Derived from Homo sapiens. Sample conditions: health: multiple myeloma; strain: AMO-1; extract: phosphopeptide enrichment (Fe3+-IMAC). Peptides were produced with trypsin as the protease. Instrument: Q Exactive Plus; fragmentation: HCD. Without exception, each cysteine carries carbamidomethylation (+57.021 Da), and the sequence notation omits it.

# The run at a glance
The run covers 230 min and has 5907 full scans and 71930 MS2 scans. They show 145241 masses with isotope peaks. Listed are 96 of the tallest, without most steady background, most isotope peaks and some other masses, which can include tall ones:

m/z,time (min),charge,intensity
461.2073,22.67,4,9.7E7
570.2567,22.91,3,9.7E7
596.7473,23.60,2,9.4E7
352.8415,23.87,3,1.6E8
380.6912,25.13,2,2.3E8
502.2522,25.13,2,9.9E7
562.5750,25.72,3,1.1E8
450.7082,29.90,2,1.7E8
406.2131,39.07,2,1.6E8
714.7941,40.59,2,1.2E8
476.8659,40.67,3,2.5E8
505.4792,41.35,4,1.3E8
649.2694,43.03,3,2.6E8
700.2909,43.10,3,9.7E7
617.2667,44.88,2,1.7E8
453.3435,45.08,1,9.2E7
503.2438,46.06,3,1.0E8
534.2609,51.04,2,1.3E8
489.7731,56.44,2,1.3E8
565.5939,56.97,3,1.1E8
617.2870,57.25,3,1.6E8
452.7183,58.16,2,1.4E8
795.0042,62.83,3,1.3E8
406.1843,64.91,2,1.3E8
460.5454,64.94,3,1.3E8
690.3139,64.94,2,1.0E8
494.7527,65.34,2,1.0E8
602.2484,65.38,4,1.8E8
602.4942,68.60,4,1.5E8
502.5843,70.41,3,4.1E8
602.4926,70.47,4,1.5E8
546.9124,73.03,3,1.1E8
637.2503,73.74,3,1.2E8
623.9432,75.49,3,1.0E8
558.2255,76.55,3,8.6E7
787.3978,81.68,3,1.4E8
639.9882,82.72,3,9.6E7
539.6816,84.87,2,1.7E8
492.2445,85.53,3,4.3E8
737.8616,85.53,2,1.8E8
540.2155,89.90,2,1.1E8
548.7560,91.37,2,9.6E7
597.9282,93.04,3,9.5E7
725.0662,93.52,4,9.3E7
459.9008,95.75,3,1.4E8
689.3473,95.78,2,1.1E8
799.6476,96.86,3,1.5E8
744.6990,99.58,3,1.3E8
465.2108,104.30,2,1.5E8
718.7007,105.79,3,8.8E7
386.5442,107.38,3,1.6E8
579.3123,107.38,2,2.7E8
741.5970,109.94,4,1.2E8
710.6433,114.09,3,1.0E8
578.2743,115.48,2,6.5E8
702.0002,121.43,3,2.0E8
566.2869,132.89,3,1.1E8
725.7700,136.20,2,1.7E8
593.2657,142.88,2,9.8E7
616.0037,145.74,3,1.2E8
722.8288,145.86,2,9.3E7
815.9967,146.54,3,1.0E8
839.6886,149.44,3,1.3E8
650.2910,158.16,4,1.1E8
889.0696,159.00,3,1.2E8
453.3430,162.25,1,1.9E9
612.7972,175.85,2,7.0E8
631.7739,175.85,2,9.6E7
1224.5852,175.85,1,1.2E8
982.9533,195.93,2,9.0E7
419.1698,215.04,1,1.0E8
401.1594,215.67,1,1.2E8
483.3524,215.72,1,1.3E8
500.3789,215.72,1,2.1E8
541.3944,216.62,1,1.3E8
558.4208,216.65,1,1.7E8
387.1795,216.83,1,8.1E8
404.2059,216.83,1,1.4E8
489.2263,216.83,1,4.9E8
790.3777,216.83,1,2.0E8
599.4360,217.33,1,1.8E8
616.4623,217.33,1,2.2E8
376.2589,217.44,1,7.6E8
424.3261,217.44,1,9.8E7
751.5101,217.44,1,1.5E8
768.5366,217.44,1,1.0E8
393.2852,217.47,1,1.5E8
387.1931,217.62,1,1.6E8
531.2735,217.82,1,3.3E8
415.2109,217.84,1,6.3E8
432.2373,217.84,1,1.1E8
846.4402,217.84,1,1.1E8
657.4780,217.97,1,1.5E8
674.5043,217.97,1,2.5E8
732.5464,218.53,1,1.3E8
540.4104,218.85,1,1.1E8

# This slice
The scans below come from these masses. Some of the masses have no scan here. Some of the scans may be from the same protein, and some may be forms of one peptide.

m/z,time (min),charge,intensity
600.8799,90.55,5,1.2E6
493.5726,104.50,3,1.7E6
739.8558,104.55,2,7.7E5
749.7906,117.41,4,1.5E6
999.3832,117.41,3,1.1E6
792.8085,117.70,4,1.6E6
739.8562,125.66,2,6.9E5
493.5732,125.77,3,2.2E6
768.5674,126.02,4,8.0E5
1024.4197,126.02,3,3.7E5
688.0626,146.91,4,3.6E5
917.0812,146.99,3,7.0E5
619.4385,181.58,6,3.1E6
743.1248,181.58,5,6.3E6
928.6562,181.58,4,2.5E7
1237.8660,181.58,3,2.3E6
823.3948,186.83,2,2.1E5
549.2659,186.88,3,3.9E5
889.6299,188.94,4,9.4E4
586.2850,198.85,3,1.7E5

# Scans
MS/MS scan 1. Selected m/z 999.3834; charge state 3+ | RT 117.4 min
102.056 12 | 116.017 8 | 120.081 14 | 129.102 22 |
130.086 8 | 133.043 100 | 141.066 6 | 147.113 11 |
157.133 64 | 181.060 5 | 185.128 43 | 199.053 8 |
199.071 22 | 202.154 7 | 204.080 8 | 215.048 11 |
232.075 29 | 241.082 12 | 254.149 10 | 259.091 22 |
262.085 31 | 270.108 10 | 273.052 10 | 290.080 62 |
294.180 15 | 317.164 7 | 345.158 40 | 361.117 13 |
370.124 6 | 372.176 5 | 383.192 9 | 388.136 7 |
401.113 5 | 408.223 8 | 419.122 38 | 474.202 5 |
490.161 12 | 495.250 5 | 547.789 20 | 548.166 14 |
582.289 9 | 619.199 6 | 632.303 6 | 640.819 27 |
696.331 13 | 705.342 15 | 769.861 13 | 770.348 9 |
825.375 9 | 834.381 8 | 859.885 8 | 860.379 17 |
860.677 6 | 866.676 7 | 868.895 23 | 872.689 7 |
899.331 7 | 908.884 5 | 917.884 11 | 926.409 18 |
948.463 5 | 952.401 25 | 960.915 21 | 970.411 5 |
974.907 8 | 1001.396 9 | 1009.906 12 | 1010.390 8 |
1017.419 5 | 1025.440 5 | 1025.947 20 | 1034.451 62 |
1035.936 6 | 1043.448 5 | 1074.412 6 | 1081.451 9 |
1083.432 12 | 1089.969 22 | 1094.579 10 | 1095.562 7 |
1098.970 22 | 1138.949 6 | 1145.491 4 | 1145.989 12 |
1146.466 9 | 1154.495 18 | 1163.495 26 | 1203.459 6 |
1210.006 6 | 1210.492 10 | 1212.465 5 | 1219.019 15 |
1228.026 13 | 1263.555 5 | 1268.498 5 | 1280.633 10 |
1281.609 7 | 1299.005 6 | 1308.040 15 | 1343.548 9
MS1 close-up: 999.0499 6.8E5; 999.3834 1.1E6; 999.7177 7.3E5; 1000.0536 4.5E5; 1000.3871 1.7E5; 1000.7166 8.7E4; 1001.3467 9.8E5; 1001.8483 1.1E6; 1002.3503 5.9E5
Suggested sequence: IACEEEFS[+79.9663]DS[+79.9663]EEEGEGGRKNSSNFK isolated at M+1
Probability: 0.99
Runners-up: nothing close
Labelled peaks: 147.113 is y1 | 294.180 is y2 | 408.223 is y3 | 495.250 is y4 | 582.289 is y5 | 696.331 is y6 | 1094.579 is y10 | 547.789 is y10++ | 1280.633 is y12 | 640.819 is y12++ | 705.342 is y13++ | 769.861 is y14++ | 834.381 is y15++ | 917.884 is y16++ | 185.128 is b2 | 345.158 is b3 | 474.202 is b4 | 129.102 is y1-H2O | 130.086 is y1-NH3 | 632.303 is y12-NH3++ | 825.375 is y15-H2O++ | 868.895 is y16-H3PO4++ | 908.884 is y16-H2O++ | 926.409 is y17-H3PO4++ | 1009.906 is y18-H3PO4++ | 1083.432 is y19-H3PO4++ | 157.133 is a2 | 317.164 is a3 | 361.117 is internal-ACE | 370.124 is internal-EEE-H2O | 388.136 is internal-EEE | 401.113 is internal-CEE-H2O | 419.122 is internal-CEE | 490.161 is internal-ACEE | 548.166 is internal-CEEE | 102.056 is immonium E | 120.081 is immonium F | 133.043 is immonium C(cam)

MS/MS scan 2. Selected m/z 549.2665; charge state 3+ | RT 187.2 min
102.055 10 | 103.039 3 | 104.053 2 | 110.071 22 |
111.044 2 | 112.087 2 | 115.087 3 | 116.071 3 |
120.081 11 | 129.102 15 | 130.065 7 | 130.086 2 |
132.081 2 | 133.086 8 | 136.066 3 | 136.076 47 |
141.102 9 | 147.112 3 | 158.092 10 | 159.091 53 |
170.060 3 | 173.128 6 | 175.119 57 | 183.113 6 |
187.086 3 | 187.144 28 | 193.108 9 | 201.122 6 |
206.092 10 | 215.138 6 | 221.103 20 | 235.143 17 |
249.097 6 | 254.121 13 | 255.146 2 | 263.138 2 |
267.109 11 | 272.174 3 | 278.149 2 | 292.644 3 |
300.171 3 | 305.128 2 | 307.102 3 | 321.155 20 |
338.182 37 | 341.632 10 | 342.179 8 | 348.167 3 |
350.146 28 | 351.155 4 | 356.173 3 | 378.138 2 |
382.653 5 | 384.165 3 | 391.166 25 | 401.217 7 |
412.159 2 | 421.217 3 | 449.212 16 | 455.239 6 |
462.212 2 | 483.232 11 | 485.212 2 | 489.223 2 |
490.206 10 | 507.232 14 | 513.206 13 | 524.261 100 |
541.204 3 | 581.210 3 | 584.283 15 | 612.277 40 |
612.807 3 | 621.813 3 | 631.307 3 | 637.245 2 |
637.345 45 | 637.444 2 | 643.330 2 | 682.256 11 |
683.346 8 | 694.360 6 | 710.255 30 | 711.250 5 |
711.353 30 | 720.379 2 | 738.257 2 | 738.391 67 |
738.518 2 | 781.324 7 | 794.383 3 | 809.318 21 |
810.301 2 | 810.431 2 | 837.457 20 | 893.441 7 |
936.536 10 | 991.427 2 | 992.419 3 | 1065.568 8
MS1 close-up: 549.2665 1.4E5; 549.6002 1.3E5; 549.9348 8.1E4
Suggested sequence: VYT[+79.9663]HEVVTLWYR
Probability: 0.99
Runners-up: nothing close
Labelled peaks: 175.119 is y1 | 338.182 is y2 | 524.261 is y3 | 637.345 is y4 | 738.391 is y5 | 837.457 is y6 | 936.536 is y7 | 1065.568 is y8 | 263.138 is b2 | 581.210 is b4 | 710.255 is b5 | 809.318 is b6 | 158.092 is y1-NH3 | 321.155 is y2-NH3 | 507.232 is y3-NH3 | 254.121 is y3-NH3++ | 720.379 is y5-H2O | 643.330 is y10-H3PO4++ | 483.232 is b4-H3PO4 | 612.277 is b5-H3PO4 | 711.353 is b6-H3PO4 | 356.173 is b6-H3PO4++ | 991.427 is b8-H2O | 235.143 is a2 | 682.256 is a5 | 781.324 is a6 | 173.128 is internal-VT-CO | 183.113 is internal-VT-H2O | 187.144 is internal-TL-CO | 201.122 is internal-VT | 215.138 is internal-TL | 249.097 is internal-HE-H2O | 267.109 is internal-HE | 272.174 is internal-LW-CO | 300.171 is internal-LW | 350.146 is internal-WY | 401.217 is internal-TLW | 102.055 is immonium E | 110.071 is immonium H | 112.087 is immonium R-NH3 | 136.076 is immonium Y | 159.091 is immonium W

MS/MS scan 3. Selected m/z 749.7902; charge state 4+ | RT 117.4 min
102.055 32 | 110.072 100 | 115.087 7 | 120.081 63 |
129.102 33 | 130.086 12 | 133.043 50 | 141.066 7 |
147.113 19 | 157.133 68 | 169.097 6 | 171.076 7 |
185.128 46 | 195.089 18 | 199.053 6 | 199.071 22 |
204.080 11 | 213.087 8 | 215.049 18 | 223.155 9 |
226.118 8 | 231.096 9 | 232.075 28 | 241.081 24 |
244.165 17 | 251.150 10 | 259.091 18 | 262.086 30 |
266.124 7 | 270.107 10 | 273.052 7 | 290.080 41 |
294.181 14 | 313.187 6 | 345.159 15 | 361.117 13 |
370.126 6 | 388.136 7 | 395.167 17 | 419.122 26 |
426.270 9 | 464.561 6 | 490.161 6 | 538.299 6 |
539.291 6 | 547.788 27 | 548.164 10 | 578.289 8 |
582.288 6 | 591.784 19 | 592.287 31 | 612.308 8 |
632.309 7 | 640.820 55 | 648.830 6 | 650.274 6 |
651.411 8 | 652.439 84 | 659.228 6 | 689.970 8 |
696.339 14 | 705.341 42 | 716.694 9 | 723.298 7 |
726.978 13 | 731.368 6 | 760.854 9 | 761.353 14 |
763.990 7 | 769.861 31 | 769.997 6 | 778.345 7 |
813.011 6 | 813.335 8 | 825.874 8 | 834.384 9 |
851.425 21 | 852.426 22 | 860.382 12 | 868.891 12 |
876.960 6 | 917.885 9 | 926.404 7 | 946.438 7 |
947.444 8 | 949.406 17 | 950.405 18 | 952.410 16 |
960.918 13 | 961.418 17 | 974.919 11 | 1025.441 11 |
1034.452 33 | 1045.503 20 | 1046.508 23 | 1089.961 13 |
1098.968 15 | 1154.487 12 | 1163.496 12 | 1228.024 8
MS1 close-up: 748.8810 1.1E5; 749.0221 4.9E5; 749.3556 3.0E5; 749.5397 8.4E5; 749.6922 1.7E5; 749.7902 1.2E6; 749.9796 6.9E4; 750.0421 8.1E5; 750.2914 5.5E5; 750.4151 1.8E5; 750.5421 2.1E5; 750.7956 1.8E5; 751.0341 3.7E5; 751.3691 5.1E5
Suggested sequence: IACEEEFS[+79.9663]DS[+79.9663]EEEGEGGRKNSSNFK isolated at M+1
Probability: 0.99
Runners-up: nothing close
Labelled peaks: 147.113 is y1 | 294.181 is y2 | 582.288 is y5 | 547.788 is y10++ | 612.308 is y11++ | 640.820 is y12++ | 705.341 is y13++ | 769.861 is y14++ | 834.384 is y15++ | 917.885 is y16++ | 185.128 is b2 | 345.159 is b3 | 129.102 is y1-H2O | 130.086 is y1-NH3 | 632.309 is y12-NH3++ | 760.854 is y14-H2O++ | 761.353 is y14-NH3++ | 825.874 is y15-NH3++ | 868.891 is y16-H3PO4++ | 926.404 is y17-H3PO4++ | 157.133 is a2 | 361.117 is internal-ACE | 370.126 is internal-EEE-H2O | 388.136 is internal-EEE | 419.122 is internal-CEE | 490.161 is internal-ACEE | 548.164 is internal-CEEE | 102.055 is immonium E | 120.081 is immonium F | 133.043 is immonium C(cam)

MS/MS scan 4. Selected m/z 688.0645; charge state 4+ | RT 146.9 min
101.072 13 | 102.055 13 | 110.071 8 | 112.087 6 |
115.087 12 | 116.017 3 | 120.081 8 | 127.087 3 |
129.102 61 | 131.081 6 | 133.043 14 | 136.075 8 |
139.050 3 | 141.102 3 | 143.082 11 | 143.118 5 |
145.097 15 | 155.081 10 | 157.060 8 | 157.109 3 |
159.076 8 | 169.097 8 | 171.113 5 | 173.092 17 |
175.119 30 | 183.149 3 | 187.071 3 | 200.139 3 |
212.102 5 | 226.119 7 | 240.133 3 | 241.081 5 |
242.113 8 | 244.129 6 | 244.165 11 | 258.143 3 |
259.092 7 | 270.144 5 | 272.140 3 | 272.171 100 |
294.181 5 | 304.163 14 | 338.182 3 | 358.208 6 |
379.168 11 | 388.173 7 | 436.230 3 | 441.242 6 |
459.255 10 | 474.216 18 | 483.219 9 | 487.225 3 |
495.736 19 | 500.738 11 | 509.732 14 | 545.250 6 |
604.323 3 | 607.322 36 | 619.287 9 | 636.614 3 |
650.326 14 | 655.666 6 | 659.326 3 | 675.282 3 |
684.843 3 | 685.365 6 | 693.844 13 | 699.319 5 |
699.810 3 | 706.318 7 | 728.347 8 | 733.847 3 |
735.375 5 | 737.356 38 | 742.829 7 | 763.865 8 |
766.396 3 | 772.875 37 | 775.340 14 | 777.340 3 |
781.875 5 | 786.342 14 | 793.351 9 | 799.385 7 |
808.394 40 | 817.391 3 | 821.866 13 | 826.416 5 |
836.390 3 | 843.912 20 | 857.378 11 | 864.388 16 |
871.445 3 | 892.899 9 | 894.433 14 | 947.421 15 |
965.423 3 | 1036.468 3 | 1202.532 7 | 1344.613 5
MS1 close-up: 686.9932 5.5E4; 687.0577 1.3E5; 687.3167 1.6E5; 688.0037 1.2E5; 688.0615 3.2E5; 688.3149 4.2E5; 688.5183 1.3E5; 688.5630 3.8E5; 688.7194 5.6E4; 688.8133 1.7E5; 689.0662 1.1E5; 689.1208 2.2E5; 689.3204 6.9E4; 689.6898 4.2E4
Suggested sequence: KASATCSSATAAASSGLEEWTSRS[+79.9663]PR
Probability: 0.90
Runners-up: KASATCSSATAAASSGLEEWTS[+79.9663]RSPR 0.05
Labelled peaks, taking the likeliest candidate: 175.119 is y1 | 272.171 is y2 | 699.319 is y11++ | 742.829 is y12++ | 786.342 is y13++ | 821.866 is y14++ | 857.378 is y15++ | 892.899 is y16++ | 200.139 is b2 | 358.208 is b4 | 459.255 is b5 | 619.287 is b6 | 706.318 is b7 | 793.351 is b8 | 864.388 is b9 | 483.219 is b10++ | 1036.468 is b11 | 157.109 is y1-H2O | 685.365 is y6-H3PO4 | 871.445 is y7-H3PO4 | 436.230 is y7-H3PO4++ | 650.326 is y11-H3PO4++ | 693.844 is y12-H3PO4++ | 737.356 is y13-H3PO4++ | 777.340 is y13-H2O++ | 772.875 is y14-H3PO4++ | 808.394 is y15-H3PO4++ | 843.912 is y16-H3PO4++ | 894.433 is y17-H3PO4++ | 270.144 is b3-NH3 | 441.242 is b5-H2O | 775.340 is b8-H2O | 388.173 is b8-H2O++ | 947.421 is b10-H2O | 474.216 is b10-H2O++ | 509.732 is b11-H2O++ | 545.250 is b12-H2O++ | 836.390 is a9 | 115.087 is internal-AA-CO | 131.081 is internal-AS-CO | 143.082 is internal-AA | 143.118 is internal-GL-CO | 145.097 is internal-AT-CO | 155.081 is internal-AT-H2O | 159.076 is internal-AS | 171.113 is internal-GL | 173.092 is internal-AT | 226.119 is internal-ATA-H2O | 240.133 is internal-SGL-H2O | 241.081 is internal-EE-H2O | 244.129 is internal-ATA | 258.143 is internal-SGL | 259.092 is internal-EE | 102.055 is immonium E | 112.087 is immonium R-NH3 | 133.043 is immonium C(cam)

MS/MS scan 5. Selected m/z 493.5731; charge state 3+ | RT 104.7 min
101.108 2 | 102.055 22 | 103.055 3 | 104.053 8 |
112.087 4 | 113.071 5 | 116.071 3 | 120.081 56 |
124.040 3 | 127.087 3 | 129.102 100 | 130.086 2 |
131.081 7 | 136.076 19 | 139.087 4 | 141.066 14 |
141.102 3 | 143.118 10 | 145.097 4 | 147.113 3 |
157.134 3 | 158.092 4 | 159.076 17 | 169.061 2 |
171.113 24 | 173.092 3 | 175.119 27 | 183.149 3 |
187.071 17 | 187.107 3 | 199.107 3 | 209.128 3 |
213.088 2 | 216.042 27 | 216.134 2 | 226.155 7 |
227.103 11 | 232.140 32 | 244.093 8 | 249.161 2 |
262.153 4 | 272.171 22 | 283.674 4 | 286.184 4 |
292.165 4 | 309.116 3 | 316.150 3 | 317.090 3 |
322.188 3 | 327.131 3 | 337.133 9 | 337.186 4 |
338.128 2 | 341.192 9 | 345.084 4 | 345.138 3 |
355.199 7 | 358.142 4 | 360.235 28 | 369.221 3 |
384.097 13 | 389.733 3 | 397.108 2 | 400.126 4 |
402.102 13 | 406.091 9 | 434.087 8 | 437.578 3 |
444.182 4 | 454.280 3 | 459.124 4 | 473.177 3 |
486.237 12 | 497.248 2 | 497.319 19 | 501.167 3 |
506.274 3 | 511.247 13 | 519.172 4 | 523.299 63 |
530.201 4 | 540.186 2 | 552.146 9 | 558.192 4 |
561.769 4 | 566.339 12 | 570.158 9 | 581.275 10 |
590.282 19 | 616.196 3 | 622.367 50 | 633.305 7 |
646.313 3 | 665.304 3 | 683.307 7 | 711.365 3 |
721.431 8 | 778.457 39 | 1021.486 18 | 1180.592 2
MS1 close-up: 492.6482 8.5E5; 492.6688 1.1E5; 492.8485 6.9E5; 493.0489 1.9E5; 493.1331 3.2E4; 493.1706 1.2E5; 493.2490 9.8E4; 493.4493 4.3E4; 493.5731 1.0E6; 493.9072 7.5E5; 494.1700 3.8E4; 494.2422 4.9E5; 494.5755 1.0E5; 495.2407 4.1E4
Suggested sequence: IGEGTY[+79.9663]GVVYKGR
Probability: 0.99
Runners-up: nothing close
Labelled peaks: 175.119 is y1 | 232.140 is y2 | 360.235 is y3 | 523.299 is y4 | 262.153 is y4++ | 622.367 is y5 | 721.431 is y6 | 778.457 is y7 | 389.733 is y7++ | 1021.486 is y8 | 511.247 is y8++ | 561.769 is y9++ | 590.282 is y10++ | 683.307 is y12++ | 171.113 is b2 | 158.092 is y1-NH3 | 506.274 is y4-NH3 | 581.275 is y10-H2O++ | 143.118 is a2 | 244.093 is internal-GEG | 345.138 is internal-GEGT | 400.126 is internal-Y[+79.9663]GV | 459.124 is internal-GTY[+79.9663]G | 101.108 is immonium K | 102.055 is immonium E | 112.087 is immonium R-NH3 | 136.076 is immonium Y | 216.042 is immonium Y(ph)

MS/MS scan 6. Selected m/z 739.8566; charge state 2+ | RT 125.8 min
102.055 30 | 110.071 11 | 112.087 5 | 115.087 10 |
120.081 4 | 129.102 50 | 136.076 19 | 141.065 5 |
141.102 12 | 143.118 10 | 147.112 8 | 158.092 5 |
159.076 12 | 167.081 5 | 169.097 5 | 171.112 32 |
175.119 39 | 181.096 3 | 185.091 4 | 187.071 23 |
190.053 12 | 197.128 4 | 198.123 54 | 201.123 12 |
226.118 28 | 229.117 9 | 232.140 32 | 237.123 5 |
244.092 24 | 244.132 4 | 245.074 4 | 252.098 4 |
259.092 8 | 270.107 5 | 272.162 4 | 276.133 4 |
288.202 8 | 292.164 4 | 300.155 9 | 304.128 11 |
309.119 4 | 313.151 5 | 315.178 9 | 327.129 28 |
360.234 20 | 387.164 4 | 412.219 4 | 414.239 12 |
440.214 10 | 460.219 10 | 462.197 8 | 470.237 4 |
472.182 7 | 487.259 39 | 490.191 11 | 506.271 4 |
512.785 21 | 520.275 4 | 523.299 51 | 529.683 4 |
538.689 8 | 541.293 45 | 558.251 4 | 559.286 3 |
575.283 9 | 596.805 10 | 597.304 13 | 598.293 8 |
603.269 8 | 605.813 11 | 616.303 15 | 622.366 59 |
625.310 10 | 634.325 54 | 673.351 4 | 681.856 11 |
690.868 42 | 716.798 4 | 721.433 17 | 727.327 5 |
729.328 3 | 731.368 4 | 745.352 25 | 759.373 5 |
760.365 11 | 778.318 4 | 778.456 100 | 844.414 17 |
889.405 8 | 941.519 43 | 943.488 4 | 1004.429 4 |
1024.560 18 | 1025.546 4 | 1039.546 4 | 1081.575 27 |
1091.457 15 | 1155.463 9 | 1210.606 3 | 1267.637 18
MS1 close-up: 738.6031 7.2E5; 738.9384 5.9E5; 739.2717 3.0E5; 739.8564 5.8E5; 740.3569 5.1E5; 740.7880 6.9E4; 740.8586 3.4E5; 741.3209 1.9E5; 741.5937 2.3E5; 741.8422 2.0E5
The same neutral mass as scan 5, at another charge, but 21 min later. A modification may sit on another residue here, which would move the fragments between the two sites. Shared peaks include scan 5's b2, y1, y2, y3, y4, y5, y6 and y7.
Suggested sequence: IGEGT[+79.9663]YGVVYKGR
Probability: 0.99
Runners-up: nothing close
Labelled peaks: 175.119 is y1 | 232.140 is y2 | 360.234 is y3 | 523.299 is y4 | 622.366 is y5 | 721.433 is y6 | 778.456 is y7 | 941.519 is y8 | 171.112 is b2 | 300.155 is b3 | 158.092 is y1-NH3 | 506.271 is y4-NH3 | 1024.560 is y9-H3PO4 | 512.785 is y9-H3PO4++ | 1081.575 is y10-H3PO4 | 541.293 is y10-H3PO4++ | 605.813 is y11-H3PO4++ | 1267.637 is y12-H3PO4 | 634.325 is y12-H3PO4++ | 440.214 is b5-H3PO4 | 759.373 is b8-H3PO4 | 143.118 is a2 | 272.162 is a3 | 690.868 is parent-H3PO4++ | 159.076 is internal-GE-CO | 187.071 is internal-GE | 244.092 is internal-GEG | 292.164 is internal-YK | 102.055 is immonium E | 112.087 is immonium R-NH3 | 136.076 is immonium Y

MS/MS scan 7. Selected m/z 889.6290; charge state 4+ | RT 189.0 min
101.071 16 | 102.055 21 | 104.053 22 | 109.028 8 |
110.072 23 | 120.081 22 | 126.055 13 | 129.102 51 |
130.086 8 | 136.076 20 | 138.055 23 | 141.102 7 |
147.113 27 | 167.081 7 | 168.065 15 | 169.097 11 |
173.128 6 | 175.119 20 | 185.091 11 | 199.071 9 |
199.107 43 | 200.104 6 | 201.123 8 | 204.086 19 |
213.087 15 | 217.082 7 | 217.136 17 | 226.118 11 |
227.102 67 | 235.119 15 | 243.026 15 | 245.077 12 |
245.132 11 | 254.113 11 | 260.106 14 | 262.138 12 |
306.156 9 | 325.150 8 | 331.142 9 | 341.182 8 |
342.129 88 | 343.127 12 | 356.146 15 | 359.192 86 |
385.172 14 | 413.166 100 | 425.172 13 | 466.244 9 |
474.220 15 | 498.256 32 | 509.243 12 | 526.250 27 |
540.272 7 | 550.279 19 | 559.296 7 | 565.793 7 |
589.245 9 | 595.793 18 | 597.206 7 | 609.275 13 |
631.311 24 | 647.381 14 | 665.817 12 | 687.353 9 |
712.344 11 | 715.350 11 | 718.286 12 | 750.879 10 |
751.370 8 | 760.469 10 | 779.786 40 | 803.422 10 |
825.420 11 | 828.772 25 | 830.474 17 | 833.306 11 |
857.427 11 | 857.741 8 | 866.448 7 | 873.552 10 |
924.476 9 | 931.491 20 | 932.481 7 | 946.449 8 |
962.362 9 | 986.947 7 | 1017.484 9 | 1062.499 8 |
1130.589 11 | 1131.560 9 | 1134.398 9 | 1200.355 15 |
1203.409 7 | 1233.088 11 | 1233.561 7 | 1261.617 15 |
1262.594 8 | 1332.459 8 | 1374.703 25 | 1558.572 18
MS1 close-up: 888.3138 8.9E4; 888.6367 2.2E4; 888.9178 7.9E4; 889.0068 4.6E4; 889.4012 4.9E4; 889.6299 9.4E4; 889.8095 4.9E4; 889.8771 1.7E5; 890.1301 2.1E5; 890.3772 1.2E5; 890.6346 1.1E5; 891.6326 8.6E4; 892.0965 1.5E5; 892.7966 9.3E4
Suggested sequence: MLPHAPGVQMQAIPEDAIPEES[+79.9663]GDEDEDDPDK
Probability: 0.99
Runners-up: nothing close
Labelled peaks: 147.113 is y1 | 262.138 is y2 | 359.192 is y3 | 474.220 is y4 | 589.245 is y5 | 718.286 is y6 | 833.306 is y7 | 962.362 is y8 | 1134.398 is y10 | 828.772 is y14++ | 245.132 is b2 | 550.279 is b5 | 803.422 is b8 | 931.491 is b9 | 466.244 is b9++ | 595.793 is b11++ | 1261.617 is b12 | 631.311 is b12++ | 1374.703 is b13 | 129.102 is y1-H2O | 130.086 is y1-NH3 | 341.182 is y3-H2O | 1332.459 is y12-H3PO4 | 1558.572 is y14-H3PO4 | 779.786 is y14-H3PO4++ | 217.136 is a2 | 226.118 is internal-APG | 306.156 is internal-PHA | 331.142 is internal-MQA | 342.129 is internal-PED | 356.146 is internal-PEE | 413.166 is internal-PEDA | 526.250 is internal-PEDAI | 559.296 is internal-PHAPGV | 101.071 is immonium Q | 102.055 is immonium E | 104.053 is immonium M | 110.072 is immonium H

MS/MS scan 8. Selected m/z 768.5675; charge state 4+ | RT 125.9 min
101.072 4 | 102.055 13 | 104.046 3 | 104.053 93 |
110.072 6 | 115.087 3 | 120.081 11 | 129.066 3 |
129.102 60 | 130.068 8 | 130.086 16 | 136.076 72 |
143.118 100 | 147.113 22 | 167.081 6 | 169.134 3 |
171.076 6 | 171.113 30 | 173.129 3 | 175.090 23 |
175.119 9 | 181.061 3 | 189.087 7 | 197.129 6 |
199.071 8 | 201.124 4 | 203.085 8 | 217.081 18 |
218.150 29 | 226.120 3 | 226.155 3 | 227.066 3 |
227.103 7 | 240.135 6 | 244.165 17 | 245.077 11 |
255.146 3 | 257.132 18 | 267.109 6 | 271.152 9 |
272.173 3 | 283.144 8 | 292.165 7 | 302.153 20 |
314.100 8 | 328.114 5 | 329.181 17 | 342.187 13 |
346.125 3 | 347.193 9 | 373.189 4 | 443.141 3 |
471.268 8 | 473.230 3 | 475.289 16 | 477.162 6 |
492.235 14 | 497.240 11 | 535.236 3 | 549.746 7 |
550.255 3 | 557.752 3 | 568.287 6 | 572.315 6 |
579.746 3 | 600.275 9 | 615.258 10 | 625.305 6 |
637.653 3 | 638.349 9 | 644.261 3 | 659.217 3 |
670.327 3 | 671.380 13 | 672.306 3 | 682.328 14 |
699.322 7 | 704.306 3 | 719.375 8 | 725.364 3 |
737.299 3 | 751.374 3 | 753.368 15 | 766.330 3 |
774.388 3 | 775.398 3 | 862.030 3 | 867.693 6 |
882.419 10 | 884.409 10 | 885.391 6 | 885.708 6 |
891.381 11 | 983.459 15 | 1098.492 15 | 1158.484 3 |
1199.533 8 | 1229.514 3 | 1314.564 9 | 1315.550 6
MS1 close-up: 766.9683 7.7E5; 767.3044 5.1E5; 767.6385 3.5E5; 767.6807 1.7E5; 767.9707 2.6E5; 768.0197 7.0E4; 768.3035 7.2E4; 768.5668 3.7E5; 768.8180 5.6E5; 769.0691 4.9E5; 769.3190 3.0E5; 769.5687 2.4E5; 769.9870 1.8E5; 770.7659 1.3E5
Suggested sequence: GLMAGGRPEGQYS[+79.9663]EDEDTDTDEYKEAK
Probability: 0.90
Runners-up: GLMAGGRPEGQY[+79.9663]SEDEDTDTDEYKEAK 0.10
Labelled peaks, taking the likeliest candidate: 147.113 is y1 | 218.150 is y2 | 347.193 is y3 | 475.289 is y4 | 638.349 is y5 | 882.419 is y7 | 983.459 is y8 | 492.235 is y8++ | 1098.492 is y9 | 549.746 is y9++ | 1199.533 is y10 | 600.275 is y10++ | 1314.564 is y11 | 171.113 is b2 | 302.153 is b3 | 373.189 is b4 | 129.102 is y1-H2O | 130.086 is y1-NH3 | 201.124 is y2-NH3 | 329.181 is y3-H2O | 143.118 is a2 | 129.066 is internal-AG | 175.090 is internal-MA-CO | 189.087 is internal-DT-CO | 199.071 is internal-DT-H2O | 203.085 is internal-MA | 217.081 is internal-DT | 227.066 is internal-ED-H2O | 227.103 is internal-PE | 245.077 is internal-ED | 271.152 is internal-GGR | 292.165 is internal-YK | 328.114 is internal-EDT-H2O | 342.187 is internal-AGGR | 346.125 is internal-EDT | 101.072 is immonium Q | 102.055 is immonium E | 104.053 is immonium M | 136.076 is immonium Y

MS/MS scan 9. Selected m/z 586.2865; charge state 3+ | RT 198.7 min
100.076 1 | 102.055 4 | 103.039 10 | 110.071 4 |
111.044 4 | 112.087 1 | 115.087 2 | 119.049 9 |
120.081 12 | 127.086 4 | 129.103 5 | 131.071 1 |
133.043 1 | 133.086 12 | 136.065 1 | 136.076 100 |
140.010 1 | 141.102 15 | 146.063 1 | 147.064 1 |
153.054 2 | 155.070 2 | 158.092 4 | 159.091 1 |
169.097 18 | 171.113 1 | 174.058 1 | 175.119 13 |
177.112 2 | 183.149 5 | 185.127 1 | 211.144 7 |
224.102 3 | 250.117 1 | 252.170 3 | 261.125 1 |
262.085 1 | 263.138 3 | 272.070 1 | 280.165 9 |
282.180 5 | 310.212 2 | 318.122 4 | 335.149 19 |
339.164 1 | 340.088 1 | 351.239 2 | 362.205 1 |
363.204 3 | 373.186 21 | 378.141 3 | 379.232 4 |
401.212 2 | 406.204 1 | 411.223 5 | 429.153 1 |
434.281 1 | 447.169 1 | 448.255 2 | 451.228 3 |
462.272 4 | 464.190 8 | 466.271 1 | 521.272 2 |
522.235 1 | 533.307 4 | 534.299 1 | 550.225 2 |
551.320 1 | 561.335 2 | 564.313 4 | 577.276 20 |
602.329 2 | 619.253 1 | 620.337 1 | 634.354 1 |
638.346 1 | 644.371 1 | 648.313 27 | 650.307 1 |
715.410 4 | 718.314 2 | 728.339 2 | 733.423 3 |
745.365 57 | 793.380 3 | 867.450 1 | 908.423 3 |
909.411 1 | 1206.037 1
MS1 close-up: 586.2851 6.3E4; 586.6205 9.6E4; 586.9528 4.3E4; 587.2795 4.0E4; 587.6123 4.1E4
Suggested sequence: ATS[+79.9663]PLVSLYPALECR
Probability: 0.75
Runners-up: AT[+79.9663]SPLVSLYPALECR 0.20
Labelled peaks, taking the likeliest candidate: 175.119 is y1 | 335.149 is y2 | 464.190 is y3 | 577.276 is y4 | 648.313 is y5 | 745.365 is y6 | 373.186 is y6++ | 908.423 is y7 | 340.088 is b3 | 550.225 is b5 | 158.092 is y1-NH3 | 318.122 is y2-NH3 | 447.169 is y3-NH3 | 728.339 is y6-NH3 | 339.164 is b4-H3PO4 | 551.320 is b6-H3PO4 | 638.346 is b7-H3PO4 | 718.314 is b7-H2O | 522.235 is a5 | 141.102 is internal-PA-CO | 169.097 is internal-PA | 183.149 is internal-PL-CO | 185.127 is internal-AL | 211.144 is internal-PL | 282.180 is internal-PAL | 310.212 is internal-PLV | 378.141 is internal-S[+79.9663]PL | 411.223 is internal-PALE | 102.055 is immonium E | 112.087 is immonium R-NH3 | 133.043 is immonium C(cam) | 136.076 is immonium Y

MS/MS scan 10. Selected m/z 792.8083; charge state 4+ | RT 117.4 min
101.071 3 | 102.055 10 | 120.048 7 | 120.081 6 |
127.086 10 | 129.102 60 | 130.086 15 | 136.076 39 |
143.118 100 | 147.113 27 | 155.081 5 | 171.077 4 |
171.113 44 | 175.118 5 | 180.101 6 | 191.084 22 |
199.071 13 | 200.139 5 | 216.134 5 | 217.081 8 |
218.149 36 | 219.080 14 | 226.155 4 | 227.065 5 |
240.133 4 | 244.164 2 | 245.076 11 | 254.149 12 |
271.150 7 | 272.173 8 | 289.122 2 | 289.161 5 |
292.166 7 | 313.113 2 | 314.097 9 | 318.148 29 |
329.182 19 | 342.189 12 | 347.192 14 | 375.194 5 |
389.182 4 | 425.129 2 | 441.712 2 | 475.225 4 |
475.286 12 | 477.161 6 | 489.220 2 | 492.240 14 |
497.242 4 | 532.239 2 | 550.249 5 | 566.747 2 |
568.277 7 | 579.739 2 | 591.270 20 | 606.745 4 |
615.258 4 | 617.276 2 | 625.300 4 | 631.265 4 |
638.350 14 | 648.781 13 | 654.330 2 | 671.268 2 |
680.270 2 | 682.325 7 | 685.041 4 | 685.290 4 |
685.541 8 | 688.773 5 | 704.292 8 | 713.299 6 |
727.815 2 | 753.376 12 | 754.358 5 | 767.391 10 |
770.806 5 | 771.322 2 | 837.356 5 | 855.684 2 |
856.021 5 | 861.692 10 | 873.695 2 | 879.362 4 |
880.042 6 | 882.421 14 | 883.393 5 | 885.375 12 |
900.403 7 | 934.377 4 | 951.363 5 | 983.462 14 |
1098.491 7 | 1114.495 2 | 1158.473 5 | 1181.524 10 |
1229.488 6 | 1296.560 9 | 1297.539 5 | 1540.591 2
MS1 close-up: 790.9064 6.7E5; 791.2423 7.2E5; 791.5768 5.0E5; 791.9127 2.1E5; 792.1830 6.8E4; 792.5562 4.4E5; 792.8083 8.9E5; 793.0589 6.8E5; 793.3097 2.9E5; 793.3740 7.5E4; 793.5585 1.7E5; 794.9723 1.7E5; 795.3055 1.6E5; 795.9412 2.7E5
Suggested sequence: GLM[+15.9949]AGGRPEGQYS[+79.9663]EDEDT[+79.9663]DTDEYKEAK isolated at M+1
Probability: 0.65
Runners-up: GLM[+15.9949]AGGRPEGQY[+79.9663]SEDEDT[+79.9663]DTDEYKEAK isolated at M+1 0.30
Labelled peaks, taking the likeliest candidate: 147.113 is y1 | 218.149 is y2 | 347.192 is y3 | 475.286 is y4 | 638.350 is y5 | 767.391 is y6 | 882.421 is y7 | 441.712 is y7++ | 983.462 is y8 | 492.240 is y8++ | 1098.491 is y9 | 171.113 is b2 | 318.148 is b3 | 389.182 is b4 | 129.102 is y1-H2O | 130.086 is y1-NH3 | 200.139 is y2-H2O | 329.182 is y3-H2O | 375.194 is y6-H2O++ | 1181.524 is y10-H3PO4 | 591.270 is y10-H3PO4++ | 1296.560 is y11-H3PO4 | 648.781 is y11-H3PO4++ | 713.299 is y12-H3PO4++ | 254.149 is b3-CH4SO | 143.118 is a2 | 191.084 is internal-M[+15.9949]A-CO | 199.071 is internal-DT-H2O | 217.081 is internal-DT | 219.080 is internal-M[+15.9949]A | 227.065 is internal-ED-H2O | 245.076 is internal-ED | 271.150 is internal-GGR | 292.166 is internal-YK | 342.189 is internal-AGGR | 550.249 is internal-EYKE | 101.071 is immonium Q | 102.055 is immonium E | 136.076 is immonium Y

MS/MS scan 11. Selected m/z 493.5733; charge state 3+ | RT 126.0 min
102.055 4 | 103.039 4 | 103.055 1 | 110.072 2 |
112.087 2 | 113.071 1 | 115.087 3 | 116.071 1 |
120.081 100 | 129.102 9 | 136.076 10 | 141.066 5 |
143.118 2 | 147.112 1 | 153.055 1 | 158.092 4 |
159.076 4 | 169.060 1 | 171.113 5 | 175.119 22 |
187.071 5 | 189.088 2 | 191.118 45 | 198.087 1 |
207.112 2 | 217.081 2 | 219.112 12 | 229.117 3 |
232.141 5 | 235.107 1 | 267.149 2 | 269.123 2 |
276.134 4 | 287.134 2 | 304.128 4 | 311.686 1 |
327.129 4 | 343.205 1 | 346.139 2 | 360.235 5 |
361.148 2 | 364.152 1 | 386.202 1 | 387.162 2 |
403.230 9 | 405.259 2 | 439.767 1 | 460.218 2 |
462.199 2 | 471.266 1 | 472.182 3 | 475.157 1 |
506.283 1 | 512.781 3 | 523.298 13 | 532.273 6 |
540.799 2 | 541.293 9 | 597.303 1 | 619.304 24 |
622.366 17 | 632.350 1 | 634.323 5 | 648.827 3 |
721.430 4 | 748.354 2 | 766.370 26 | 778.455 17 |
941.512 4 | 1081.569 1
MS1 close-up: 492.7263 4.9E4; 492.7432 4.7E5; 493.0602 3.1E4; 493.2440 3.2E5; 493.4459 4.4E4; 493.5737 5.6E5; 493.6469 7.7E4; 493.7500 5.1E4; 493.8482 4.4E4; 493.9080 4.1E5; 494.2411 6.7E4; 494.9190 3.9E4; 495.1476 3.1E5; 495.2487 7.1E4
The same neutral mass as scan 6, in a different charge state and at about the same time. Shared peaks include scan 6's y1, y2, y3, y4, y5, y6, y7 and y8.
Suggested sequence: IGEGT[+79.9663]YGVVYKGR
Probability: 0.99
Runners-up: nothing close
Labelled peaks: 175.119 is y1 | 232.141 is y2 | 360.235 is y3 | 523.298 is y4 | 622.366 is y5 | 311.686 is y5++ | 721.430 is y6 | 778.455 is y7 | 941.512 is y8 | 471.266 is y8++ | 171.113 is b2 | 158.092 is y1-NH3 | 343.205 is y3-NH3 | 512.781 is y9-H3PO4++ | 1081.569 is y10-H3PO4 | 541.293 is y10-H3PO4++ | 634.323 is y12-H3PO4++ | 143.118 is a2 | 102.055 is immonium E | 112.087 is immonium R-NH3 | 136.076 is immonium Y
Probably mixed in: AFFSEVER [z=2] - 219.112 is b2 | 403.230 is y3 | 532.273 is y4 | 619.304 is y5 | 766.370 is y6

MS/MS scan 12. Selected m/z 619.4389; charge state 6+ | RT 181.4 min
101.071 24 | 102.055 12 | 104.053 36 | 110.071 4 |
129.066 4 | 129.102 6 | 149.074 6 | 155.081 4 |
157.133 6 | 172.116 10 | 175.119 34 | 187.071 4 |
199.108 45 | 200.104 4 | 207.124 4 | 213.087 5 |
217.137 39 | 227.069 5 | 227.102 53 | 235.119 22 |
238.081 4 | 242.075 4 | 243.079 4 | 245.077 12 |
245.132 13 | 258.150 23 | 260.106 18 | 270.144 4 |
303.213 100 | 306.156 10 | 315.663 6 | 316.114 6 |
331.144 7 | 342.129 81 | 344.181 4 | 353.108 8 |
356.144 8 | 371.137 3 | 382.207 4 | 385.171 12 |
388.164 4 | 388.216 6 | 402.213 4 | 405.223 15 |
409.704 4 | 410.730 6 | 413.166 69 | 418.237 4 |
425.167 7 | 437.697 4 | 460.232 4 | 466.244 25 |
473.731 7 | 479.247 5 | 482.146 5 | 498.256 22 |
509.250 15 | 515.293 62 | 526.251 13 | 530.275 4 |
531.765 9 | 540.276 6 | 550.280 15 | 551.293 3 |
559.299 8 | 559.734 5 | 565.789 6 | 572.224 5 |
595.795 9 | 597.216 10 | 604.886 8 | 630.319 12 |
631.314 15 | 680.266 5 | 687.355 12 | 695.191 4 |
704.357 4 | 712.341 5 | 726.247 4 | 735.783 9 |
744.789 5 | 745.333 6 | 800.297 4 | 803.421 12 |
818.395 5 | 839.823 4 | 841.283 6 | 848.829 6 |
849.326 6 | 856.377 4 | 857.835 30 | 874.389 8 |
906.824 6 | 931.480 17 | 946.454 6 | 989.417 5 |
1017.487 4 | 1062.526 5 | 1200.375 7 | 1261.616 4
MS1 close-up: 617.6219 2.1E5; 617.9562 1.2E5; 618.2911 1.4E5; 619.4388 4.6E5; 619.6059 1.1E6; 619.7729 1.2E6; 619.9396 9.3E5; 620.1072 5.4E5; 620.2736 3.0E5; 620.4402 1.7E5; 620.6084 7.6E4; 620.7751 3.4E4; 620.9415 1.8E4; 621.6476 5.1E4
Against scan 7, the neutral mass is about 156.10 Da heavier. The peaks in common include that scan's b2, b5, b8, b9, b9++, b11++, b12 and b12++. Shifted by that mass: that scan's y1 to 303.213 (y2 here), y2 to 418.237 (y3 here), y3 to 515.293 (y4 here), y4 to 630.319 (y5 here), y6 to 874.389 (y7 here).
Suggested sequence: MLPHAPGVQMQAIPEDAIPEES[+79.9663]GDEDEDDPDKR
Probability: 0.99
Runners-up: nothing close
Labelled peaks: 175.119 is y1 | 303.213 is y2 | 418.237 is y3 | 515.293 is y4 | 258.150 is y4++ | 630.319 is y5 | 315.663 is y5++ | 874.389 is y7 | 437.697 is y7++ | 989.417 is y8 | 559.734 is y9++ | 906.824 is y15++ | 604.886 is y15+++ | 245.132 is b2 | 479.247 is b4 | 550.280 is b5 | 704.357 is b7 | 803.421 is b8 | 402.213 is b8++ | 931.480 is b9 | 466.244 is b9++ | 1062.526 is b10 | 531.765 is b10++ | 595.795 is b11++ | 1261.616 is b12 | 631.314 is b12++ | 856.377 is y7-H2O | 680.266 is y12-H3PO4++ | 744.789 is y13-H3PO4++ | 857.835 is y15-H3PO4++ | 217.137 is a2 | 155.081 is internal-PG | 187.071 is internal-DA | 199.108 is internal-PE-CO | 200.104 is internal-QA | 207.124 is internal-PH-CO | 213.087 is internal-DP | 227.102 is internal-PE | 235.119 is internal-PH | 245.077 is internal-ED | 260.106 is internal-QM | 306.156 is internal-PHA | 316.114 is internal-EDA | 331.144 is internal-MQA | 342.129 is internal-PED | 356.144 is internal-PEE | 382.207 is internal-PGVQ | 388.164 is internal-QMQ | 413.166 is internal-PEDA | 460.232 is internal-PHAPG | 526.251 is internal-PEDAI | 559.299 is internal-PHAPGV | 695.191 is internal-PEES[+79.9663]GD | 101.071 is immonium Q | 102.055 is immonium E | 104.053 is immonium M | 110.071 is immonium H

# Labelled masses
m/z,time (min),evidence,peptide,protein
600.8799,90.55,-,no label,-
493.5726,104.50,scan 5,IGEGTY[+79.9663]GVVYKGR,CDK1
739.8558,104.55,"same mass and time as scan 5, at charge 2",IGEGTY[+79.9663]GVVYKGR,CDK1
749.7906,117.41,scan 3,IACEEEFS[+79.9663]DS[+79.9663]EEEGEGGRKNSSNFK isolated at M+1,HDAC1
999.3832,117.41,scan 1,IACEEEFS[+79.9663]DS[+79.9663]EEEGEGGRKNSSNFK isolated at M+1,HDAC1
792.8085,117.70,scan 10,GLM[+15.9949]AGGRPEGQYS[+79.9663]EDEDT[+79.9663]DTDEYKEAK isolated at M+1 (site uncertain),RIC8A
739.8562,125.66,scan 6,IGEGT[+79.9663]YGVVYKGR,CDK1
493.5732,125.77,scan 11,IGEGT[+79.9663]YGVVYKGR,CDK1
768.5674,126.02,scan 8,GLMAGGRPEGQYS[+79.9663]EDEDTDTDEYKEAK (site uncertain),RIC8A
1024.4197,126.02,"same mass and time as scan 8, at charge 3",GLMAGGRPEGQYS[+79.9663]EDEDTDTDEYKEAK (site uncertain),RIC8A
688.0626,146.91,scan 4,KASATCSSATAAASSGLEEWTSRS[+79.9663]PR (site uncertain),OTUD5
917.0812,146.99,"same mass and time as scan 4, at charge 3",KASATCSSATAAASSGLEEWTSRS[+79.9663]PR (site uncertain),OTUD5
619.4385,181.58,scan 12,MLPHAPGVQMQAIPEDAIPEES[+79.9663]GDEDEDDPDKR,HDAC1
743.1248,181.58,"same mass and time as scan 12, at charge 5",MLPHAPGVQMQAIPEDAIPEES[+79.9663]GDEDEDDPDKR,HDAC1
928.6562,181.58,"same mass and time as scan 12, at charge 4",MLPHAPGVQMQAIPEDAIPEES[+79.9663]GDEDEDDPDKR,HDAC1
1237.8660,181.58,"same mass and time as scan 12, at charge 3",MLPHAPGVQMQAIPEDAIPEES[+79.9663]GDEDEDDPDKR,HDAC1
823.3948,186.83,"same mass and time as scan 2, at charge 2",VYT[+79.9663]HEVVTLWYR,CDK1
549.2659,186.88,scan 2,VYT[+79.9663]HEVVTLWYR,CDK1
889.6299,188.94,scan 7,MLPHAPGVQMQAIPEDAIPEES[+79.9663]GDEDEDDPDK,HDAC1
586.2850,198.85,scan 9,ATS[+79.9663]PLVSLYPALECR (site uncertain),OTUD5

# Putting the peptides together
- Scans 1, 3, 7 and 12: 3 peptides of Histone deacetylase 1 (HDAC1, Q13547). These scans cover residues 372-404 and 414-438 of its 482 residues.
- Scans 2, 5, 6 and 11: 2 peptides of Cyclin-dependent kinase 1 (CDK1, P06493). These scans cover residues 10-22 and 159-170 of its 297 residues.
- Scans 4 and 9: 2 peptides of OTU domain-containing protein 5 (OTUD5, Q96G74). These scans cover residues 429-454 and 506-520 of its 571 residues.